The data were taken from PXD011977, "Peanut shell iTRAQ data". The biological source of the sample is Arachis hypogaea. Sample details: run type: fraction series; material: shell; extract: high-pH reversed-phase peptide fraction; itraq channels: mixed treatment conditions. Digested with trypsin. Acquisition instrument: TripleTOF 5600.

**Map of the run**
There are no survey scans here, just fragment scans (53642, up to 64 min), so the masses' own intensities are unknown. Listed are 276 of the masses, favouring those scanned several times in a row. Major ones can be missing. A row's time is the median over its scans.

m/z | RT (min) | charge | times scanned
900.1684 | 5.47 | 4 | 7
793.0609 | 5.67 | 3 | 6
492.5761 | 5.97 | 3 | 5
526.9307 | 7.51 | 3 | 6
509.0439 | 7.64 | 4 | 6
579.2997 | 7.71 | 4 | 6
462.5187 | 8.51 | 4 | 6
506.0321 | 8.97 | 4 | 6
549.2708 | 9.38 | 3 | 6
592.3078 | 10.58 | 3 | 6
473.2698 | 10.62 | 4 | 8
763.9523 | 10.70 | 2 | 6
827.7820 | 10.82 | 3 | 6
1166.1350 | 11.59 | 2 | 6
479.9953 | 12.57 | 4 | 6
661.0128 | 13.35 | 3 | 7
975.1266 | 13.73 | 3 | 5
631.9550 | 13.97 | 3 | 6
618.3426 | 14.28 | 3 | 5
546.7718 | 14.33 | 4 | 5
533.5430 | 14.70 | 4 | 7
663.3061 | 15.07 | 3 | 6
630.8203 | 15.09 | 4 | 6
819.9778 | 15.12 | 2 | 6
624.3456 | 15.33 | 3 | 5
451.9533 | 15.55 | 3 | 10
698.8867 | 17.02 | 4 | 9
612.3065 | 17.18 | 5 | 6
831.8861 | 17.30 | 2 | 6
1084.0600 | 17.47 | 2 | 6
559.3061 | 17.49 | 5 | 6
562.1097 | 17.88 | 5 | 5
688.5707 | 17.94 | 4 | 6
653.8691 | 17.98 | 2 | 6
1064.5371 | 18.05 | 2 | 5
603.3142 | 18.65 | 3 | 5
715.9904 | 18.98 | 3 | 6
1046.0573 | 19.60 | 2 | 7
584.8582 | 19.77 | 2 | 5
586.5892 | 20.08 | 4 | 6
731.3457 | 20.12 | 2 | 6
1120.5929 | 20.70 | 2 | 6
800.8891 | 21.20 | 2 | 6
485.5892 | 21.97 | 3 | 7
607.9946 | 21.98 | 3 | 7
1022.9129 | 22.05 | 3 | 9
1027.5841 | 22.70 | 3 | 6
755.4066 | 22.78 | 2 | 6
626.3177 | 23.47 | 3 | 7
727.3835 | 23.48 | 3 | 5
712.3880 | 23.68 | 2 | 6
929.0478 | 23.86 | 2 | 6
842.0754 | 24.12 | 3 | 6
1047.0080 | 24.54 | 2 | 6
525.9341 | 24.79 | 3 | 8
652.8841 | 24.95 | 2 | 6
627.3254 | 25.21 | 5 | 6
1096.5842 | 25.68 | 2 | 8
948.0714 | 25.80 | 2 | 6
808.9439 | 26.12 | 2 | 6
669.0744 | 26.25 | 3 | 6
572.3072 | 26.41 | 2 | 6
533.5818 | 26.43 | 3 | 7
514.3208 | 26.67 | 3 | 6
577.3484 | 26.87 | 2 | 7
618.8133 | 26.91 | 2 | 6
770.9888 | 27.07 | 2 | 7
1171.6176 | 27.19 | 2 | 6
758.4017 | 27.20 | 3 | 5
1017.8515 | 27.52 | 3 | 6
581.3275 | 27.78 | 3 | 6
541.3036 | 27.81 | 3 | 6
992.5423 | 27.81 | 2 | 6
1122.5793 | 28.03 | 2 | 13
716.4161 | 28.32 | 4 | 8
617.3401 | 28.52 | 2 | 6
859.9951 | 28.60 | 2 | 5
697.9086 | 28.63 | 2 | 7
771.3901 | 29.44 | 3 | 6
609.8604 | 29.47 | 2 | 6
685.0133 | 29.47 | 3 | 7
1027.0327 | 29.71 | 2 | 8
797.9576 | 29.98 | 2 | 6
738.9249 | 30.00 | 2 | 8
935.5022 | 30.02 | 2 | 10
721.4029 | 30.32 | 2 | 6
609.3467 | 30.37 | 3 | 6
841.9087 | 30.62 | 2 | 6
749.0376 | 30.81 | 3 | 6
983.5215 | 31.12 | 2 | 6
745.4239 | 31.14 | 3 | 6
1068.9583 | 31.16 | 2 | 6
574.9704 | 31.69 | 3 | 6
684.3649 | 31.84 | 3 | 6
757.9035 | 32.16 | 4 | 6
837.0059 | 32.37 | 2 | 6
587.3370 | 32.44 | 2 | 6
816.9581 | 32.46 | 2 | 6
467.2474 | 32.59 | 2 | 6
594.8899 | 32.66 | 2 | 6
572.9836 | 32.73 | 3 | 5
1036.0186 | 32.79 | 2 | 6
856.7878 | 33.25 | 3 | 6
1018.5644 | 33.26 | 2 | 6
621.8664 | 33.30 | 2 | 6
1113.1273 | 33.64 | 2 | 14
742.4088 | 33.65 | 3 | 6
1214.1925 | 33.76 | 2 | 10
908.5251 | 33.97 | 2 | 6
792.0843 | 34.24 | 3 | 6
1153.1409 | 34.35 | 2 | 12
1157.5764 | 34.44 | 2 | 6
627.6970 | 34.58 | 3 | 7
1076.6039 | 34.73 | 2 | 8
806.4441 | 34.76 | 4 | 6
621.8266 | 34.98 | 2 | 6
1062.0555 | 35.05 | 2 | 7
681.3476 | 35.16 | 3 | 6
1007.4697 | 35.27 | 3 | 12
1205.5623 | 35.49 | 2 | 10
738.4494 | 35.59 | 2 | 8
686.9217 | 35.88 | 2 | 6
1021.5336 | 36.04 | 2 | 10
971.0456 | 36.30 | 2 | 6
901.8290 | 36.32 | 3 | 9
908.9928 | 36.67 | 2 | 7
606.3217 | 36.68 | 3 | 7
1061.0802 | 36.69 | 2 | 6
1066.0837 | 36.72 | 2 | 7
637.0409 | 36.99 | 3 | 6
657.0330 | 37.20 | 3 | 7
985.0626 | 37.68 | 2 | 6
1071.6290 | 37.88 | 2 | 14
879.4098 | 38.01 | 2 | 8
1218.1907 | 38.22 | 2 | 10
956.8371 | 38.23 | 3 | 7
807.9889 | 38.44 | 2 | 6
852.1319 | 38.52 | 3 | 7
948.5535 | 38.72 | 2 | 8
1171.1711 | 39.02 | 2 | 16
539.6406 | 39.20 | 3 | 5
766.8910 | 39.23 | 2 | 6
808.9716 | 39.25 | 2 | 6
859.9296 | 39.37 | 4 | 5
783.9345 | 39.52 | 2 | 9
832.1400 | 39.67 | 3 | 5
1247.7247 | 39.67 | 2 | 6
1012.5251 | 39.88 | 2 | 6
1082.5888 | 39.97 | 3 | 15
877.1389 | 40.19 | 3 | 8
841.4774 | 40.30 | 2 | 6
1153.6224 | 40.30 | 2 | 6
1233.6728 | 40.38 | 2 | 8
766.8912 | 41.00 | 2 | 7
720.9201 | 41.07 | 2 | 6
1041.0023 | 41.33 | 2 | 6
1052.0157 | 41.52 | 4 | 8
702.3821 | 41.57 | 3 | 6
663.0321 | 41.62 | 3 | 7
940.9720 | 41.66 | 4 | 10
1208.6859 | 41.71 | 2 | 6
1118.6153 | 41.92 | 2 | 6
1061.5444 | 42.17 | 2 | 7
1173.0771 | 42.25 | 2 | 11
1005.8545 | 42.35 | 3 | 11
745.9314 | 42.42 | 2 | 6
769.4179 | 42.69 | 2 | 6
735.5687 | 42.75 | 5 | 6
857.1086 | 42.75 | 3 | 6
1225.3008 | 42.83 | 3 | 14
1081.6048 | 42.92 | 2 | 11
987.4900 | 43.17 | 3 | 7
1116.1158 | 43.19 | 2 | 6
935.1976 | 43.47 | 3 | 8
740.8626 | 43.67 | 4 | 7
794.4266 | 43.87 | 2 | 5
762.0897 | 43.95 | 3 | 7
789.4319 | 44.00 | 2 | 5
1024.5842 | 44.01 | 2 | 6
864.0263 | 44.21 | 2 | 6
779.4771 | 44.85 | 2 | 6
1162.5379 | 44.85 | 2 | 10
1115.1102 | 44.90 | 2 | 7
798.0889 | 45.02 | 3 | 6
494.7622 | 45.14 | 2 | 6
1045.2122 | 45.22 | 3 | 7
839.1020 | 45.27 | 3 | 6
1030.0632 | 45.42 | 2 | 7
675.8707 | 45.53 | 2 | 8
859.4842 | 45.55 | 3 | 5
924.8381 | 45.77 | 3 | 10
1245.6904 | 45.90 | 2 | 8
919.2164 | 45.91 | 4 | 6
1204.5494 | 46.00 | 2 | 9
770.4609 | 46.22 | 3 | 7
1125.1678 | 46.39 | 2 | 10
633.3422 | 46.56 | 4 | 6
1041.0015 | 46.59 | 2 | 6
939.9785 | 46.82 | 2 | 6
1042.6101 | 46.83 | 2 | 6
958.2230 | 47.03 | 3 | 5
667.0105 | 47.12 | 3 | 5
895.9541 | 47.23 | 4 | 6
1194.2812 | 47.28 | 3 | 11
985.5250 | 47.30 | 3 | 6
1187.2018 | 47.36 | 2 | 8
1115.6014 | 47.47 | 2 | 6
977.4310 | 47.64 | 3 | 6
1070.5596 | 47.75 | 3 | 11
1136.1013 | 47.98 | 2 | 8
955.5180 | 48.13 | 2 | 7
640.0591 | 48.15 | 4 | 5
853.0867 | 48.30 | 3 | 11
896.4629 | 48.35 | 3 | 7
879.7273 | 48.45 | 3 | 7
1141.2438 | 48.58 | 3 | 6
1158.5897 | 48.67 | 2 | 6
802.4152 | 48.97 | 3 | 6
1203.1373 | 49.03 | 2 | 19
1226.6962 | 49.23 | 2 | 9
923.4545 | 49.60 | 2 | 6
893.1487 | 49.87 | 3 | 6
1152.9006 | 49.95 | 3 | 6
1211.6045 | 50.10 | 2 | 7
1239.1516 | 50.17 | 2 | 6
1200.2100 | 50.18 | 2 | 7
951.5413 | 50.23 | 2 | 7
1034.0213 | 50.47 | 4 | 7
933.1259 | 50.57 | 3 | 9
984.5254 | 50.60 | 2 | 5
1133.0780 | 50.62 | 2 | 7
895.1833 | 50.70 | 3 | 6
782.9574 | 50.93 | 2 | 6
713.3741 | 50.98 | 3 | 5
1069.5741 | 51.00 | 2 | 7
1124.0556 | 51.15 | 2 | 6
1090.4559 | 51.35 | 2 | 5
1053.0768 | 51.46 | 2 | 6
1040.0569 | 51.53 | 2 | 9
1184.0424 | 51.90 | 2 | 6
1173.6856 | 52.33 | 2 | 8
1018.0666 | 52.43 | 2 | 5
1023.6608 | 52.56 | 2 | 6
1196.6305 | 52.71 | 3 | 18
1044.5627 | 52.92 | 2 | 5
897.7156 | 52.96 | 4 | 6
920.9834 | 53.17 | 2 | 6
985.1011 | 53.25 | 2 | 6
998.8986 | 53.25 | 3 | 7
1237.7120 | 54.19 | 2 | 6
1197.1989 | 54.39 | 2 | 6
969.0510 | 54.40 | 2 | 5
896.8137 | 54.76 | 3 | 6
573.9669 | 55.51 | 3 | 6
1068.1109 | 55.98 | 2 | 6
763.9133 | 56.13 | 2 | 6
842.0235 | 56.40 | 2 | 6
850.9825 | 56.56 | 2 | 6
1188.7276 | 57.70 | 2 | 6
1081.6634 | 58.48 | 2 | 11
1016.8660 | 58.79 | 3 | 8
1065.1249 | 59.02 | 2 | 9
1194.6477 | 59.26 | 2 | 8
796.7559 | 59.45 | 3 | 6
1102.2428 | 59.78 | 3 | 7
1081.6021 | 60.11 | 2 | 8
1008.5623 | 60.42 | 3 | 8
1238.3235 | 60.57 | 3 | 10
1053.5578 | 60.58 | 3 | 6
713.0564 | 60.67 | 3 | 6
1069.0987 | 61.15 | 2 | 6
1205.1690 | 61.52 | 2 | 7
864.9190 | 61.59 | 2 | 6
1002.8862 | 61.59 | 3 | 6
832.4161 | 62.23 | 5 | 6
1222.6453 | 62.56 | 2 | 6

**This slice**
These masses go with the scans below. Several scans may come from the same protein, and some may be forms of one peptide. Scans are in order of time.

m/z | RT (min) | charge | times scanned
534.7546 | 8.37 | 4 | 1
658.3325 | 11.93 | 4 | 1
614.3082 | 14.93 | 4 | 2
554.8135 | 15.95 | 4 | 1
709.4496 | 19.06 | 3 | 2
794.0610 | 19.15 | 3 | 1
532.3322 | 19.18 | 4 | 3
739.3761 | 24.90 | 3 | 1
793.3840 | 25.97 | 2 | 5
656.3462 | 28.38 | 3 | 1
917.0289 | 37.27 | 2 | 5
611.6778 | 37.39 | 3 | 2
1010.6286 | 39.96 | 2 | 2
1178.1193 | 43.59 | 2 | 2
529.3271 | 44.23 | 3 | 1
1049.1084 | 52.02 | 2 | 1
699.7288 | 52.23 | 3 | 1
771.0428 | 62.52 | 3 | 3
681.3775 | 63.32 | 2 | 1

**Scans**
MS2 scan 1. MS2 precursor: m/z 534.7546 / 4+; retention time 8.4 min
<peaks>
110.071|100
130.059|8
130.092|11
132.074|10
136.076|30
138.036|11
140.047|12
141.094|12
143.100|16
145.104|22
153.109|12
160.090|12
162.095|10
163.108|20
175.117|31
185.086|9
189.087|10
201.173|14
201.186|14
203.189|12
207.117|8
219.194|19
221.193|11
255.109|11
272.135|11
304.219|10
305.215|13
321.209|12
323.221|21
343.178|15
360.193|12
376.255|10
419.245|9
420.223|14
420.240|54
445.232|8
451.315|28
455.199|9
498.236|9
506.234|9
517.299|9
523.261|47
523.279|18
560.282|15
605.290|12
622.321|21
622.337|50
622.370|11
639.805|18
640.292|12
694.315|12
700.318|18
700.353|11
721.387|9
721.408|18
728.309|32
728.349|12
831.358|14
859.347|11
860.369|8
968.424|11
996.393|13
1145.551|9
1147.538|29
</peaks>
Proposed sequence: [iTRAQ8plex]-DPEDRTEMHVVYANR
Probability correct: 99%
From: nitrate reductase (NADH) (Ahy_A08g038321, A0A445BT68)
Assigned peaks: 175.12: y1 | 360.19: y3 | 523.26: y4 | 622.34: y5 | 721.41: y6 | 420.24: b1 | 517.30: b2 | 1147.54: b7 | 639.81: b8²⁺ | 272.14: y2-NH3 | 343.18: y3-NH3 | 506.23: y4-NH3 | 498.24: internal-PEDR | 110.07: imm. H | 136.08: imm. Y | 305.22: cleaved tag

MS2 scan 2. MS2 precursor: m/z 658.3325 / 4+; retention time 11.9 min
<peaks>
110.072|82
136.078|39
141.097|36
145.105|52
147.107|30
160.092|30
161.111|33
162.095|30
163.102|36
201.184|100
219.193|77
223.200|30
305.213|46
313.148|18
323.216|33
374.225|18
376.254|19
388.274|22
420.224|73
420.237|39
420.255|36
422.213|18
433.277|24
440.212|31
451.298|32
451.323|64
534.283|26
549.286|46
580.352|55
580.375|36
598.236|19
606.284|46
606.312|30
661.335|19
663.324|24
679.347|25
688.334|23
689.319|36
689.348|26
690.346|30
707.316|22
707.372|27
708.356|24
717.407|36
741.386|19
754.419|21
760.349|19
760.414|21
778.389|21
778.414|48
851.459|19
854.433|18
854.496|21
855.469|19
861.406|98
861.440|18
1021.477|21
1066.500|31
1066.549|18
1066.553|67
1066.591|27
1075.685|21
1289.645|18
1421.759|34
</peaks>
Proposed sequence: [iTRAQ8plex]-DEGTATATSALEIPDHHEK[iTRAQ8plex]
Probability correct: 99%
From: Band 7 domain-containing protein (Ahy_B10g103993, A0A444X4I1)
Assigned peaks: 451.32: y1 | 580.35: y2 | 717.41: y3 | 1066.55: y6 | 1421.76: y9 | 420.24: b1 | 549.29: b2 | 606.31: b3 | 778.39: b5 | 689.35: b4-H2O | 861.44: b6-H2O | 110.07: imm. H | 305.21: cleaved tag

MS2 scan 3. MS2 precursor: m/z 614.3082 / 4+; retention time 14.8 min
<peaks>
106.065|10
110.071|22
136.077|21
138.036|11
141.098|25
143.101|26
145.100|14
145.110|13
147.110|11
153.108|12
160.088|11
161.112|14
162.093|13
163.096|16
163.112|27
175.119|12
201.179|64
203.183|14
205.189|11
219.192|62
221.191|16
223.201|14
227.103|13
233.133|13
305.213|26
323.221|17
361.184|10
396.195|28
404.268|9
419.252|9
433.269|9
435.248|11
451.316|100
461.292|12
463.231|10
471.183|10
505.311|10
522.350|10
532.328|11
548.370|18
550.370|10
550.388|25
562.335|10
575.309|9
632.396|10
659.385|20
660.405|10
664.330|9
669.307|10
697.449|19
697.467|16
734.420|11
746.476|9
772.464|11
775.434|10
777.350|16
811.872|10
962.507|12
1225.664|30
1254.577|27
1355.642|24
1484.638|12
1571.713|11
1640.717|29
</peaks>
Proposed sequence: [iTRAQ8plex]-YGREDEAETESSVFVK[iTRAQ8plex]
Probability correct: 90%
From: DNA replication licensing factor MCM3 (Ahy_A03g010419, A0A445DM54)
Assigned peaks: 451.32: y1 | 550.39: y2 | 697.45: y3 | 463.23: b5²⁺ | 1254.58: b8 | 1355.64: b9 | 1571.71: b11 | 433.27: y5-H2O²⁺ | 669.31: b9-H2O²⁺ | 777.35: b11-H2O²⁺ | 1640.72: b12-H2O | 136.08: imm. Y | 305.21: cleaved tag

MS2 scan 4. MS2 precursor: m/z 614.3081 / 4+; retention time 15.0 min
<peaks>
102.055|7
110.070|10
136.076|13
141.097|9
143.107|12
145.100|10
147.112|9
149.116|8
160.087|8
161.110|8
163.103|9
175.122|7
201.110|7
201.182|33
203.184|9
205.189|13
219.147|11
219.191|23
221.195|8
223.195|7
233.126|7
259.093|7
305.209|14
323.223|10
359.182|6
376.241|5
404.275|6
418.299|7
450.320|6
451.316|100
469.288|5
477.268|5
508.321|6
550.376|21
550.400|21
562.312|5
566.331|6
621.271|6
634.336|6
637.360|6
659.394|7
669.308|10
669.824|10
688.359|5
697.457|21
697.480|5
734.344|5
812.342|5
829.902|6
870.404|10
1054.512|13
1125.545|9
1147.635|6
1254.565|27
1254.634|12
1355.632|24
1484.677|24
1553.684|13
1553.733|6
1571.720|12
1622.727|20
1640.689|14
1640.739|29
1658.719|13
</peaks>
The same precursor as scan 3 and at about the same time. The peaks in common include scan 3's b9, b11, y1, y2 and y3.
Proposed sequence: [iTRAQ8plex]-YGREDEAETESSVFVK[iTRAQ8plex]
Probability correct: 99%
From: DNA replication licensing factor MCM3 (Ahy_A03g010419, A0A445DM54)
Assigned peaks: 451.32: y1 | 550.38: y2 | 697.46: y3 | 1054.51: b6 | 1125.55: b7 | 1355.63: b9 | 1484.68: b10 | 1571.72: b11 | 1658.72: b12 | 669.31: b9-H2O²⁺ | 734.34: b10-NH3²⁺ | 1553.68: b11-H2O | 1640.74: b12-H2O | 870.40: b13-H2O²⁺ | 102.06: imm. E | 136.08: imm. Y

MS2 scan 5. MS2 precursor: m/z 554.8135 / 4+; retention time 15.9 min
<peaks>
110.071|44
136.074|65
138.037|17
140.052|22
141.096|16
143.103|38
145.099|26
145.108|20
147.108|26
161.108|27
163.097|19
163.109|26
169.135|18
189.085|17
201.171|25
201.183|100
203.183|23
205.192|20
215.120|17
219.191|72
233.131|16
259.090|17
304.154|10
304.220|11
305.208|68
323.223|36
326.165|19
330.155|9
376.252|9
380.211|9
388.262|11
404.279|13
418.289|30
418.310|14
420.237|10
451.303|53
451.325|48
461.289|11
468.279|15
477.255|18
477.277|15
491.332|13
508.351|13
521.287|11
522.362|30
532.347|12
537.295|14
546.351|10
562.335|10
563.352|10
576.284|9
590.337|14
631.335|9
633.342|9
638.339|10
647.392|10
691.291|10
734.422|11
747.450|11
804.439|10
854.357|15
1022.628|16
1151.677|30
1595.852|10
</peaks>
Proposed sequence: [iTRAQ8plex]-GDLK[iTRAQ8plex]EVSEEVAK[iTRAQ8plex]
Probability correct: 90%
From: 60S acidic ribosomal protein P0 (Ahy_B07g087898, A0A444YD77)
Assigned peaks: 477.26: b2 | 590.34: b3 | 1022.63: b4 | 1151.68: b5 | 1595.85: b9 | 562.34: a3 | 305.21: cleaved tag

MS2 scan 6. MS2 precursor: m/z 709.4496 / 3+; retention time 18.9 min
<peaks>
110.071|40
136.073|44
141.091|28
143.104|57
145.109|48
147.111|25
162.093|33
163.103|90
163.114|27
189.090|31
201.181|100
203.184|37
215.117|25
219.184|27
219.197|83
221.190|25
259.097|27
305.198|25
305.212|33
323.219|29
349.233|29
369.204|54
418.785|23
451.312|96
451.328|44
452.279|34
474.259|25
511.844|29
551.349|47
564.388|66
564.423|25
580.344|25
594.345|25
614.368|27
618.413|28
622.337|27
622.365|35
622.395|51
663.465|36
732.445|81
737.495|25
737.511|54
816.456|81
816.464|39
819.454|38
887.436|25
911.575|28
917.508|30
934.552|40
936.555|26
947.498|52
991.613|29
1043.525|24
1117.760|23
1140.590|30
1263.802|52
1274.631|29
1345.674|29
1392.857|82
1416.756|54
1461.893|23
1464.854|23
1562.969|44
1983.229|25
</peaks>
Proposed sequence: [iTRAQ8plex]-K[iTRAQ8plex]VVSLQEAVIK[iTRAQ8plex]
Probability correct: 99%
From: Uncharacterized protein (Ahy_A04g017068, A0A445D9V5)
Assigned peaks: 451.31: y1 | 564.39: y2 | 663.47: y3 | 991.61: y6 | 737.51: b1 | 418.79: b2²⁺ | 511.84: b4²⁺ | 1263.80: b6 | 1392.86: b7 | 732.45: b8²⁺ | 1562.97: b9 | 1117.76: b5-H2O | 305.21: cleaved tag

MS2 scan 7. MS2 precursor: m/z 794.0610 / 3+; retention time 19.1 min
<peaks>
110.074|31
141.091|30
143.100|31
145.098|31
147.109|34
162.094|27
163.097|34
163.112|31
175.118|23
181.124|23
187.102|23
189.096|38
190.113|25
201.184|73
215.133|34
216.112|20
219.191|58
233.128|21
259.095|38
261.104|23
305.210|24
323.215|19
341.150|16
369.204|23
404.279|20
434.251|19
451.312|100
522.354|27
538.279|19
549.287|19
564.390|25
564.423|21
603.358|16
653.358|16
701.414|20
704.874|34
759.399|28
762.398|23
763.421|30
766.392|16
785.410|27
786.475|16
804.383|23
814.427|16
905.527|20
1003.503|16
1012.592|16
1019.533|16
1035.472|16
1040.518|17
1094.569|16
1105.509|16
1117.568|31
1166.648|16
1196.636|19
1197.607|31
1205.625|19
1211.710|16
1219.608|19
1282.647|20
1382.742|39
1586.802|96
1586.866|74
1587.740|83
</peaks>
Proposed sequence: unidentified

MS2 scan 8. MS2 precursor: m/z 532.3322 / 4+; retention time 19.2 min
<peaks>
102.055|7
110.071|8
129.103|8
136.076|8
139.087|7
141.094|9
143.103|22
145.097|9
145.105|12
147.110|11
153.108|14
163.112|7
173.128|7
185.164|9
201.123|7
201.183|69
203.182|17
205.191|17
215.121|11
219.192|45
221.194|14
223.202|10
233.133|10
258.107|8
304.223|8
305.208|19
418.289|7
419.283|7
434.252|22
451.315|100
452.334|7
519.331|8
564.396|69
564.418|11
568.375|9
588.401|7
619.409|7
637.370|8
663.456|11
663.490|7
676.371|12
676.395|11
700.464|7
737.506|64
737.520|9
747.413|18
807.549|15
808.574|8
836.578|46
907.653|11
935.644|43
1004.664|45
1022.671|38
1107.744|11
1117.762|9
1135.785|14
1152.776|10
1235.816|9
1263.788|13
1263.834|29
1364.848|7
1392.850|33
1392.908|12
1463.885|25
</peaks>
The same neutral mass as scan 6, at another charge and at about the same time. Recurring here: scan 6's b1, b7, y1, y2 and y3.
Proposed sequence: [iTRAQ8plex]-K[iTRAQ8plex]VVSLQEAVIK[iTRAQ8plex]
Probability correct: 99%
From: Uncharacterized protein (Ahy_A04g017068, A0A445D9V5)
Assigned peaks: 451.32: y1 | 564.40: y2 | 663.46: y3 | 737.51: b1 | 836.58: b2 | 935.64: b3 | 1022.67: b4 | 568.38: b5²⁺ | 1263.83: b6 | 1392.85: b7 | 1463.89: b8 | 637.37: y9-NH3²⁺ | 1004.66: b4-H2O | 1117.76: b5-H2O | 808.57: a2 | 907.65: a3 | 1235.82: a6 | 173.13: internal-SL-CO | 201.12: internal-SL | 258.11: internal-QE | 102.06: imm. E | 305.21: cleaved tag

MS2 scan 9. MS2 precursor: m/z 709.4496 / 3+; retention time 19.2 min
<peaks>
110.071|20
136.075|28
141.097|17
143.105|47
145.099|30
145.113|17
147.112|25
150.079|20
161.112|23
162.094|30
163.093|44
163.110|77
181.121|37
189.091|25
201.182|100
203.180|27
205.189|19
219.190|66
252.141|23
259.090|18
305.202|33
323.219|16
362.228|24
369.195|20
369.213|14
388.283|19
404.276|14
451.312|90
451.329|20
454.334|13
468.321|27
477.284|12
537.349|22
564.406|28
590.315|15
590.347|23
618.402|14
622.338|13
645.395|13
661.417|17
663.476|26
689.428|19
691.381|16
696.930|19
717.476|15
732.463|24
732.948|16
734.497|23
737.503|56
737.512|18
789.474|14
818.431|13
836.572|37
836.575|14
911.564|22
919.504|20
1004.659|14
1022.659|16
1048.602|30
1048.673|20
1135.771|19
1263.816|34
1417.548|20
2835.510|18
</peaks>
The same precursor as scan 6 and at about the same time. Recurring here: scan 6's b1, b6, b8²⁺, y1 and y3.
Proposed sequence: [iTRAQ8plex]-K[iTRAQ8plex]VVSLQEAVIK[iTRAQ8plex]
Probability correct: 99%
From: Uncharacterized protein (Ahy_A04g017068, A0A445D9V5)
Assigned peaks: 451.31: y1 | 564.41: y2 | 663.48: y3 | 734.50: y4 | 737.51: b1 | 836.58: b2 | 468.32: b3²⁺ | 1022.66: b4 | 1135.77: b5 | 1263.82: b6 | 696.93: b7²⁺ | 732.46: b8²⁺ | 717.48: y4-NH3 | 1004.66: b4-H2O

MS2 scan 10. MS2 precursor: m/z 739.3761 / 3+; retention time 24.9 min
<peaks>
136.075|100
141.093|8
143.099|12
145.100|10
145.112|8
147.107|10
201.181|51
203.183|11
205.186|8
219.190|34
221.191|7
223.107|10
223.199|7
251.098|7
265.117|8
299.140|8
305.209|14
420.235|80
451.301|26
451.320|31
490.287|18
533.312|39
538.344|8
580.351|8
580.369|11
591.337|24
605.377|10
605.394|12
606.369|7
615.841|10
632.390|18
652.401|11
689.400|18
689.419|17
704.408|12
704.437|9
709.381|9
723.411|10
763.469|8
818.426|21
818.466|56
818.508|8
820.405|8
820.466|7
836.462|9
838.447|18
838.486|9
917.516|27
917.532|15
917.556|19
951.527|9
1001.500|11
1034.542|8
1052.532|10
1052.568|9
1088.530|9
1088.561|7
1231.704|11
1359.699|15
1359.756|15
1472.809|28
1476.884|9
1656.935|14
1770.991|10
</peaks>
Proposed sequence: [iTRAQ8plex]-DIVGFN[Deamidated]TYYEEEK[iTRAQ8plex]
Probability correct: 95%
From: Uncharacterized protein (Ahy_A04g017068, A0A445D9V5)
Assigned peaks: 451.32: y1 | 580.37: y2 | 838.45: y4 | 1001.50: y5 | 420.24: b1 | 632.39: b3 | 689.42: b4 | 951.53: b6 | 1052.57: b7 | 818.47: b5-H2O | 1034.54: b7-H2O | 136.08: imm. Y

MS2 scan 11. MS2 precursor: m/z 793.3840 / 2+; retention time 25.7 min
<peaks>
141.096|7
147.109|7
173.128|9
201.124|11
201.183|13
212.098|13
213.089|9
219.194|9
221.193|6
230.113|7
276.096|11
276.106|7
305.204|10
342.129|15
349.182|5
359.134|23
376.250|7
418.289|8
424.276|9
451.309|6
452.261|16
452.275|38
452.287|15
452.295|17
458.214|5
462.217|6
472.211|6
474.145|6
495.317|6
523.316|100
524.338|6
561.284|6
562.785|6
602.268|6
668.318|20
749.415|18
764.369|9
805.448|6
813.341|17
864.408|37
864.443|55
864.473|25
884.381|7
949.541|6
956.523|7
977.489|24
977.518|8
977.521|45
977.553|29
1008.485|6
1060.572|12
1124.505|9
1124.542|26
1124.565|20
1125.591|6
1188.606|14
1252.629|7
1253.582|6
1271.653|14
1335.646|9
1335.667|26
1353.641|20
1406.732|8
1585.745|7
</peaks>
Proposed sequence: [iTRAQ8plex]-FAPEDIM[Oxidation]QTVD
Probability correct: 99%
From: Putative L24 ribosomal protein (Ahy_Scaffold1g107000, B4UWB3)
Assigned peaks: 462.22: y4 | 452.29: b1 | 523.32: b2 | 749.42: b4 | 864.44: b5 | 977.52: b6 | 1124.57: b7 | 1252.63: b8 | 1353.64: b9 | 1335.65: b9-H2O | 495.32: a2 | 342.13: internal-PED

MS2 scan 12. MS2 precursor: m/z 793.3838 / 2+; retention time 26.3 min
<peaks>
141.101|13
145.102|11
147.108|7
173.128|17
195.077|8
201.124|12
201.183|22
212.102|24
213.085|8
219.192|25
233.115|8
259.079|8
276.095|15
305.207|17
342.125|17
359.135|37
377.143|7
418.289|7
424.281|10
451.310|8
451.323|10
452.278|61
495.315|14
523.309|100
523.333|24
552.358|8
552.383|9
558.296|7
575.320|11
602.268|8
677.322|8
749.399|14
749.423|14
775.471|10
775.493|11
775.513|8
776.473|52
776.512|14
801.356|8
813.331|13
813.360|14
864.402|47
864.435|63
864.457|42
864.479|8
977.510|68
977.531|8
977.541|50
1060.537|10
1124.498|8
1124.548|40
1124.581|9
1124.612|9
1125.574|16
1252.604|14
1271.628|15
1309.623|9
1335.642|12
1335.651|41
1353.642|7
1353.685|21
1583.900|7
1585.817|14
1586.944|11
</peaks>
Same precursor as scan 11. The peaks in common include that scan's b1, b2, b4, b5, b6, b7 and b8.
Proposed sequence: [iTRAQ8plex]-FAPEDIM[Oxidation]QTVD
Probability correct: 99%
From: Putative L24 ribosomal protein (Ahy_Scaffold1g107000, B4UWB3)
Assigned peaks: 233.12: y2 | 452.28: b1 | 523.31: b2 | 749.42: b4 | 864.44: b5 | 977.53: b6 | 1124.55: b7 | 1252.60: b8 | 1353.69: b9 | 1335.65: b9-H2O | 424.28: a1 | 495.32: a2 | 342.13: internal-PED

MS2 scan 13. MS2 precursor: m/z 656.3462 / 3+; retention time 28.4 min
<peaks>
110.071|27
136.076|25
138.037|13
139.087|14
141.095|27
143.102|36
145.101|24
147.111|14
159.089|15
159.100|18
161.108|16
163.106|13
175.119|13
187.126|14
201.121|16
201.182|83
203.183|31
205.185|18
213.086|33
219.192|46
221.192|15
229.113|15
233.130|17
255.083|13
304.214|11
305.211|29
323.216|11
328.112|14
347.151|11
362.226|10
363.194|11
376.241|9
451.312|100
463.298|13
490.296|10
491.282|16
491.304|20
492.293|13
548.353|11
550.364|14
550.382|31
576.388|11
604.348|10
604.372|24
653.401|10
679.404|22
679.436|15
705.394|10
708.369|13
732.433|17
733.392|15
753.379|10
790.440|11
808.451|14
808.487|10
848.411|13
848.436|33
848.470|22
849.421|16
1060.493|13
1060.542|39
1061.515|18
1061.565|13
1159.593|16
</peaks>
Proposed sequence: [iTRAQ8plex]-WLEDPDVEEVK[iTRAQ8plex]
Probability correct: 99%
From: Prolyl endopeptidase (Ahy_A07g034786, A0A445CCQ1)
Assigned peaks: 451.31: y1 | 550.38: y2 | 679.44: y3 | 808.49: y4 | 604.37: b2 | 848.44: b4 | 1060.54: b6 | 1159.59: b7 | 463.30: a1 | 576.39: a2 | 328.11: internal-DPD | 159.09: imm. W | 305.21: cleaved tag

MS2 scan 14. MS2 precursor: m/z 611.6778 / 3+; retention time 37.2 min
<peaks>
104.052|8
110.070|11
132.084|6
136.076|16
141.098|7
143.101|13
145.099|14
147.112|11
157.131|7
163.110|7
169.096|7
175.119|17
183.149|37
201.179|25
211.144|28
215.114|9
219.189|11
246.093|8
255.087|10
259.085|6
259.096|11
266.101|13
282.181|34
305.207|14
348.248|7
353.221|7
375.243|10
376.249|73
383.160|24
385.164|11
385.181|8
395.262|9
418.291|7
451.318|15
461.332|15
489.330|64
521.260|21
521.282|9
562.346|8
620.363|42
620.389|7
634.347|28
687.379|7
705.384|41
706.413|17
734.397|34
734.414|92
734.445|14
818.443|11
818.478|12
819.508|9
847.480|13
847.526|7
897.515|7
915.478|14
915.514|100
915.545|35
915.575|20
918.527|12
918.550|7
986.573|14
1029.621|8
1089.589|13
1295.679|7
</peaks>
Proposed sequence: [iTRAQ8plex]-AIMNIAPLAISTTGR
Probability correct: 99%
From: DNA replication licensing factor MCM3 (Ahy_A03g010419, A0A445DM54)
Assigned peaks: 175.12: y1 | 521.26: y5 | 634.35: y6 | 705.38: y7 | 818.48: y8 | 915.51: y9 | 986.57: y10 | 376.25: b1 | 489.33: b2 | 620.36: b3 | 734.41: b4 | 847.48: b5 | 918.55: b6 | 215.11: y2-NH3 | 687.38: y7-H2O | 897.52: y9-H2O | 348.25: a1 | 461.33: a2 | 706.41: a4 | 169.10: internal-AP | 183.15: internal-PL-CO | 211.14: internal-PL | 282.18: internal-IAP | 395.26: internal-IAPL | 104.05: imm. M

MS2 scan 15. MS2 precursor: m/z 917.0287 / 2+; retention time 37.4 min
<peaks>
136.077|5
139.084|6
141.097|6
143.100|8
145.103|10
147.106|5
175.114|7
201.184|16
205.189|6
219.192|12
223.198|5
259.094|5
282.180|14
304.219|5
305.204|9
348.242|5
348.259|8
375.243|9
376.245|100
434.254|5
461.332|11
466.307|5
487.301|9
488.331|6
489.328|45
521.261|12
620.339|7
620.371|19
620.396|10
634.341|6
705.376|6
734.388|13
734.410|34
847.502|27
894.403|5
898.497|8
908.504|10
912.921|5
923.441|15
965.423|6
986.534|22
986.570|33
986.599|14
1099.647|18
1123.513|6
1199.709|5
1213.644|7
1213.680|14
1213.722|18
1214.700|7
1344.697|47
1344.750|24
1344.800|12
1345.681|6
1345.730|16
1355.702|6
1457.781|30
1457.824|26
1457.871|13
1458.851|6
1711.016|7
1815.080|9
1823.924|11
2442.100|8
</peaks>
The same neutral mass as scan 14, at another charge and at about the same time. Shared peaks include scan 14's b1, b2, b3, b4, y5, y6, y7 and y10.
Proposed sequence: [iTRAQ8plex]-AIMNIAPLAISTTGR
Probability correct: 99%
From: DNA replication licensing factor MCM3 (Ahy_A03g010419, A0A445DM54)
Assigned peaks: 521.26: y5 | 634.34: y6 | 705.38: y7 | 986.57: y10 | 1099.65: y11 | 1213.68: y12 | 1344.75: y13 | 1457.82: y14 | 376.25: b1 | 489.33: b2 | 620.37: b3 | 734.41: b4 | 847.50: b5 | 1199.71: b9 | 898.50: y9-NH3 | 348.26: a1 | 461.33: a2 | 908.50: parent-NH3²⁺ | 282.18: internal-IAP

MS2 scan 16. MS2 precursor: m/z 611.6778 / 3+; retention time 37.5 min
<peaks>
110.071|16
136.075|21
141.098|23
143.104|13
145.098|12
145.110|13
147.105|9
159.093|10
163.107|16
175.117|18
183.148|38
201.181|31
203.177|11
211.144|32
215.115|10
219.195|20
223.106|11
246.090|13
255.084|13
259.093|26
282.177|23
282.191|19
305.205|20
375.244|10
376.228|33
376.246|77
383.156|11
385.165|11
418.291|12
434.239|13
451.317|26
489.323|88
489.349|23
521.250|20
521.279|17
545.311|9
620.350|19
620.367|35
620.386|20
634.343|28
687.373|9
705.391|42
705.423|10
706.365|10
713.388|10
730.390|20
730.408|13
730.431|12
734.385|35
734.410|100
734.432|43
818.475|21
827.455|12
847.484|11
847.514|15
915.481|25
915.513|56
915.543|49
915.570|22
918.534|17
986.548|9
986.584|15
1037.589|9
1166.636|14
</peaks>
The same precursor as scan 14 and at about the same time. Shared peaks include scan 14's b3, b4, b6, y1, y6, y7, y8 and y9.
Proposed sequence: [iTRAQ8plex]-AIMNIAPLAISTTGR
Probability correct: 99%
From: DNA replication licensing factor MCM3 (Ahy_A03g010419, A0A445DM54)
Assigned peaks: 175.12: y1 | 434.24: y4 | 634.34: y6 | 705.39: y7 | 818.48: y8 | 915.51: y9 | 986.55: y10 | 376.25: b1 | 489.32: b2 | 620.37: b3 | 734.41: b4 | 847.51: b5 | 918.53: b6 | 215.12: y2-NH3 | 687.37: y7-H2O | 282.18: internal-IAP

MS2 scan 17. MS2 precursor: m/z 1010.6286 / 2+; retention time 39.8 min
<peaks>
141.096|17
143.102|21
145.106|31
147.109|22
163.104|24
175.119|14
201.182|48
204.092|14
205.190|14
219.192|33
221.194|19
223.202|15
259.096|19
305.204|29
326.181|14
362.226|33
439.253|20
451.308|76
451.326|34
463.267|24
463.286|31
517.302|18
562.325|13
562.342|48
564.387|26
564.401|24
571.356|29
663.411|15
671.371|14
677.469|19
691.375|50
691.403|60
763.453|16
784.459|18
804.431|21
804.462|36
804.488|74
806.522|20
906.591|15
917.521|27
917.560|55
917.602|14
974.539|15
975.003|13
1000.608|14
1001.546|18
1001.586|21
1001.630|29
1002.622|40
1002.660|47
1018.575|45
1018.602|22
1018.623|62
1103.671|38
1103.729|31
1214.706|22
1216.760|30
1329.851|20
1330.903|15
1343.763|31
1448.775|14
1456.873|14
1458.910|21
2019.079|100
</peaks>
Proposed sequence: [iTRAQ8plex]-GTVEIITPVELIK[iTRAQ8plex]
Probability correct: 99%
From: 60S acidic ribosomal protein P0 (Ahy_B07g087898, A0A444YD77)
Assigned peaks: 451.33: y1 | 564.40: y2 | 806.52: y4 | 1002.66: y6 | 1216.76: y8 | 1329.85: y9 | 1458.91: y10 | 463.29: b2 | 562.34: b3 | 691.40: b4 | 804.49: b5 | 917.56: b6 | 1018.60: b7 | 1214.71: b9 | 1343.76: b10 | 1456.87: b11 | 1000.61: b7-H2O | 1001.63: parent-H2O²⁺ | 439.25: internal-PVEL

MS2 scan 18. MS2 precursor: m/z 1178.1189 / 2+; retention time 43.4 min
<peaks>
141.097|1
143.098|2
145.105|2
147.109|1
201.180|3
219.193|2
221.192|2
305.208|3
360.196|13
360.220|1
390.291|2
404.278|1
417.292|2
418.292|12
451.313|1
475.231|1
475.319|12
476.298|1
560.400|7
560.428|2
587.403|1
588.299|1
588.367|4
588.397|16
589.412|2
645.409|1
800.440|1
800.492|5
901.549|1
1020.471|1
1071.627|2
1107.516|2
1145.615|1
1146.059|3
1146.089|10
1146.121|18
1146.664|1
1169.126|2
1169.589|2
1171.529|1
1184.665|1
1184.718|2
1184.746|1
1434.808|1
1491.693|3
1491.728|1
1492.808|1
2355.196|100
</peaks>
Proposed sequence: [iTRAQ8plex]-LGLPDTGLISYGEM[Oxidation]LDQGR
Probability correct: 99%
From: Uncharacterized protein (Ahy_A04g017068, A0A445D9V5)
Assigned peaks: 360.20: y3 | 475.23: y4 | 588.30: y5 | 418.29: b1 | 475.32: b2 | 588.40: b3 | 800.49: b5 | 1071.63: b8 | 1184.72: b9 | 1434.81: b11 | 1020.47: y9-CH4SO | 1491.73: y14-CH4SO | 560.40: a3 | 1169.13: parent-H2O²⁺ | 1169.59: parent-NH3²⁺ | 2355.20: parent | 305.21: cleaved tag

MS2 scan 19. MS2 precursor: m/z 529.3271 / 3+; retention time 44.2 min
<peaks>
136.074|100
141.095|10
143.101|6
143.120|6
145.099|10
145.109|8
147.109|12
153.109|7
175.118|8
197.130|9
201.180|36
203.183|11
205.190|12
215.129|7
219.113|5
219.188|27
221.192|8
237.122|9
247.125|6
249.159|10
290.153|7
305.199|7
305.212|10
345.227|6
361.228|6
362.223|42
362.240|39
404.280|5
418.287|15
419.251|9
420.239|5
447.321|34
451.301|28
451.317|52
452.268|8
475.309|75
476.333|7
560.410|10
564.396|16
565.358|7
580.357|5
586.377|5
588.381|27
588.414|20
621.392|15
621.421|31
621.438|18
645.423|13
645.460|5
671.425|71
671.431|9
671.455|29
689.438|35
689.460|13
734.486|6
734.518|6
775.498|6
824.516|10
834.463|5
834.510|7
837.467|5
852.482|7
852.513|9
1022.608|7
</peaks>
Proposed sequence: [iTRAQ8plex]-GLLTYLGLK[iTRAQ8plex]
Probability correct: 99%
From: C2H2-type domain-containing protein (Ahy_A06g030315, A0A445CVW7)
Assigned peaks: 451.32: y1 | 564.40: y2 | 621.42: y3 | 734.52: y4 | 362.24: b1 | 475.31: b2 | 588.41: b3 | 689.46: b4 | 852.51: b5 | 1022.61: b7 | 671.43: b4-H2O | 834.51: b5-H2O | 447.32: a2 | 560.41: a3 | 824.52: a5 | 136.07: imm. Y | 305.21: cleaved tag

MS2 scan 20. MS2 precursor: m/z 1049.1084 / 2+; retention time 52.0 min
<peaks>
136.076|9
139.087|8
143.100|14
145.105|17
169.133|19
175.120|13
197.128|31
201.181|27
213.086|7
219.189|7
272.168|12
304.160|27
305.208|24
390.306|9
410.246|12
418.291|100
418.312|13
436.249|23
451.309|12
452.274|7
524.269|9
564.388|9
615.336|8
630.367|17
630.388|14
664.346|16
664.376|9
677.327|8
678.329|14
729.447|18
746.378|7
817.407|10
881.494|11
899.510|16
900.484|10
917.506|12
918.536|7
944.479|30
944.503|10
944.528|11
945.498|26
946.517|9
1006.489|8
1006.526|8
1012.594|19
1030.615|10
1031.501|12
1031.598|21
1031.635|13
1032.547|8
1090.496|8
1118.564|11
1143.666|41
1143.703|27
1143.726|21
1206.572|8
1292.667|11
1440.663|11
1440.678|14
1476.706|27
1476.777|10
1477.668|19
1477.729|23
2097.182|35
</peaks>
Proposed sequence: [iTRAQ8plex]-MLDLNDTLIAELK[iTRAQ8plex]
Probability correct: 60%
Also possible: [iTRAQ8plex]-LVK[iTRAQ8plex]LLEDIMDGSR - 10%; anything else - 30%
The fragments do not clearly separate these candidates.
From: PDZ domain-containing protein (Ahy_A06g027384, A0A445CNG7), if the peptide is right
Assigned peaks for the leading candidate: 451.31: y1 | 436.25: b1 | 664.38: b3 | 1006.53: b6
Probable co-eluting peptide: [iTRAQ8plex]-LPDVTSLIPVVNNPSSSSSPGLSFGNPR, charge 3, m/z 1048.23; its peaks: 175.12: y1 | 729.45: b4 | 1030.62: b7 | 1118.56: y11 | 1476.71: y15

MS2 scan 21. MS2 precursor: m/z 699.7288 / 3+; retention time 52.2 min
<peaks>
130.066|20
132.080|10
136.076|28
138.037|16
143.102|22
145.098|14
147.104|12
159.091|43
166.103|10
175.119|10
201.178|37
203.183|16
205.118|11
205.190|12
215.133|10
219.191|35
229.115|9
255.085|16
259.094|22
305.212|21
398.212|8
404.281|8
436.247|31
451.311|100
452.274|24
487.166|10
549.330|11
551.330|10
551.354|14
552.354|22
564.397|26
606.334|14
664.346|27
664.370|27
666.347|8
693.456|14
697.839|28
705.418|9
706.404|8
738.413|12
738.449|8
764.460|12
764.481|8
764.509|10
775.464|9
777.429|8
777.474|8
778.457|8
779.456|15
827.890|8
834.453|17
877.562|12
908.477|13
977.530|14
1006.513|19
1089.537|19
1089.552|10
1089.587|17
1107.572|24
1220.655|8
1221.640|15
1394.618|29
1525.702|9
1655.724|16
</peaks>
Proposed sequence: [iTRAQ8plex]-MLDLNDTLIAELK[iTRAQ8plex]
Probability correct: 99%
From: PDZ domain-containing protein (Ahy_A06g027384, A0A445CNG7)
Assigned peaks: 451.31: y1 | 564.40: y2 | 693.46: y3 | 764.48: y4 | 877.56: y5 | 436.25: b1 | 549.33: b2 | 664.37: b3 | 1006.51: b6 | 1107.57: b7 | 1220.66: b8 | 1089.55: b7-H2O | 305.21: cleaved tag

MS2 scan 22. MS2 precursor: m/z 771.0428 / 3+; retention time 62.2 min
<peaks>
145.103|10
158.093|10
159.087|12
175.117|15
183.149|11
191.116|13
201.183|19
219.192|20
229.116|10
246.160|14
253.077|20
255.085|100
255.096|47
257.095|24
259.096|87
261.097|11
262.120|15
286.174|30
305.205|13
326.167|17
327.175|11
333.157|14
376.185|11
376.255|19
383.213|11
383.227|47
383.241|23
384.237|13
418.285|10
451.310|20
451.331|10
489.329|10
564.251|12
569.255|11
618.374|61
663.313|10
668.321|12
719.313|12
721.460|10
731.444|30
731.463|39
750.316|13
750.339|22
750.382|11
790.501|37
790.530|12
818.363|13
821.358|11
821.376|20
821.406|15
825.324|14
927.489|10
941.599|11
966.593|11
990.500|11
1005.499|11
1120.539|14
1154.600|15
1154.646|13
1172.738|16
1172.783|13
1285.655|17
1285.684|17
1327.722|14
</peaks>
Proposed sequence: AFADAGADVLFIDALASVEEMR
Probability correct: 90%
From: Uncharacterized protein (Ahy_A04g017068, A0A445D9V5)
Assigned peaks: 175.12: y1 | 564.25: y4 | 663.31: y5 | 750.34: y6 | 821.38: y7 | 1005.50: y9 | 1120.54: y10 | 719.31: b8 | 818.36: b9 | 158.09: y1-NH3 | 191.12: a2

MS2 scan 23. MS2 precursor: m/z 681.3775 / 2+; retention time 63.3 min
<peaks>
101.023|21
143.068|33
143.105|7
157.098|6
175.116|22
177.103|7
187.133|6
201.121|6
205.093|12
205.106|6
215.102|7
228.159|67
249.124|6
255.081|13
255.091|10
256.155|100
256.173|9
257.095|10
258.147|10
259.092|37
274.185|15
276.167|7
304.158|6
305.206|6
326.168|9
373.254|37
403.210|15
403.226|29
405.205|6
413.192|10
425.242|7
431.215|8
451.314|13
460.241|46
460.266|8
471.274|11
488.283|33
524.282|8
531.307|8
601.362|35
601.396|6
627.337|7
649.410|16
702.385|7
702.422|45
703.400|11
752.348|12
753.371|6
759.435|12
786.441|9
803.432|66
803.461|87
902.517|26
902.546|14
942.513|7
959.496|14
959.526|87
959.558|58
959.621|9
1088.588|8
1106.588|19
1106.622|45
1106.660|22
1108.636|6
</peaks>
Proposed sequence: no peptide assigned

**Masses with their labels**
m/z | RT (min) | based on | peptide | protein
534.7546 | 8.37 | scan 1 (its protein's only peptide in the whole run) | [iTRAQ8plex]-DPEDRTEMHVVYANR | nitrate reductase (NADH) (A0A445BT68) (rests on one peptide)
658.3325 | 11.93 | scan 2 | [iTRAQ8plex]-DEGTATATSALEIPDHHEK[iTRAQ8plex] | Band 7 domain-containing protein (A0A444X4I1)
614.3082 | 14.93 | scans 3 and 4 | [iTRAQ8plex]-YGREDEAETESSVFVK[iTRAQ8plex] | DNA replication licensing factor MCM3 (A0A445DM54)
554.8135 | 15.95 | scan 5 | [iTRAQ8plex]-GDLK[iTRAQ8plex]EVSEEVAK[iTRAQ8plex] | 60S acidic ribosomal protein P0 (A0A444YD77)
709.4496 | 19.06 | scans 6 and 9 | [iTRAQ8plex]-K[iTRAQ8plex]VVSLQEAVIK[iTRAQ8plex] | Uncharacterized protein (A0A445D9V5)
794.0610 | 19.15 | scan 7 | no label | -
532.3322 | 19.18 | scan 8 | [iTRAQ8plex]-K[iTRAQ8plex]VVSLQEAVIK[iTRAQ8plex] | Uncharacterized protein (A0A445D9V5)
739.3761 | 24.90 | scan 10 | [iTRAQ8plex]-DIVGFN[Deamidated]TYYEEEK[iTRAQ8plex] | Uncharacterized protein (A0A445D9V5)
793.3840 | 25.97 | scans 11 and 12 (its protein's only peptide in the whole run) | [iTRAQ8plex]-FAPEDIM[Oxidation]QTVD | Putative L24 ribosomal protein (B4UWB3) (rests on one peptide)
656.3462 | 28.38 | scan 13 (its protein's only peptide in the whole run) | [iTRAQ8plex]-WLEDPDVEEVK[iTRAQ8plex] | Prolyl endopeptidase (A0A445CCQ1) (rests on one peptide)
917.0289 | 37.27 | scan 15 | [iTRAQ8plex]-AIMNIAPLAISTTGR | DNA replication licensing factor MCM3 (A0A445DM54)
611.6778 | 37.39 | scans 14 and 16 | [iTRAQ8plex]-AIMNIAPLAISTTGR | DNA replication licensing factor MCM3 (A0A445DM54)
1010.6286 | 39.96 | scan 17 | [iTRAQ8plex]-GTVEIITPVELIK[iTRAQ8plex] | 60S acidic ribosomal protein P0 (A0A444YD77)
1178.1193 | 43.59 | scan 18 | [iTRAQ8plex]-LGLPDTGLISYGEM[Oxidation]LDQGR | Uncharacterized protein (A0A445D9V5)
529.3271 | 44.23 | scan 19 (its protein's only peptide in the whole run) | [iTRAQ8plex]-GLLTYLGLK[iTRAQ8plex] | C2H2-type domain-containing protein (A0A445CVW7) (rests on one peptide)
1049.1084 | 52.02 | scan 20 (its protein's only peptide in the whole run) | [iTRAQ8plex]-MLDLNDTLIAELK[iTRAQ8plex] (uncertain) | PDZ domain-containing protein (A0A445CNG7), if the peptide is right (rests on one peptide)
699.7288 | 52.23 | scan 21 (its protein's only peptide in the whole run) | [iTRAQ8plex]-MLDLNDTLIAELK[iTRAQ8plex] | PDZ domain-containing protein (A0A445CNG7) (rests on one peptide)
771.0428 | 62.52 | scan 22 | AFADAGADVLFIDALASVEEMR | Uncharacterized protein (A0A445D9V5)
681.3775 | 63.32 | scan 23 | no label | -

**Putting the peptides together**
- Scans 3, 4, 14, 15 and 16: 2 peptides of DNA replication licensing factor MCM3 (Ahy_A03g010419, A0A445DM54). These scans cover residues 351-365 and 518-533 of its 776 residues.
- Scans 5 and 17: 2 peptides of 60S acidic ribosomal protein P0 (Ahy_B07g087898, A0A444YD77). These scans cover residues 96-107 and 153-165 of its 322 residues.
- Scans 6, 8, 9, 10, 18 and 22: 4 peptides of Uncharacterized protein (Ahy_A04g017068, A0A445D9V5). These scans cover residues 135-153, 210-220, 258-279 and 357-369 of its 446 residues.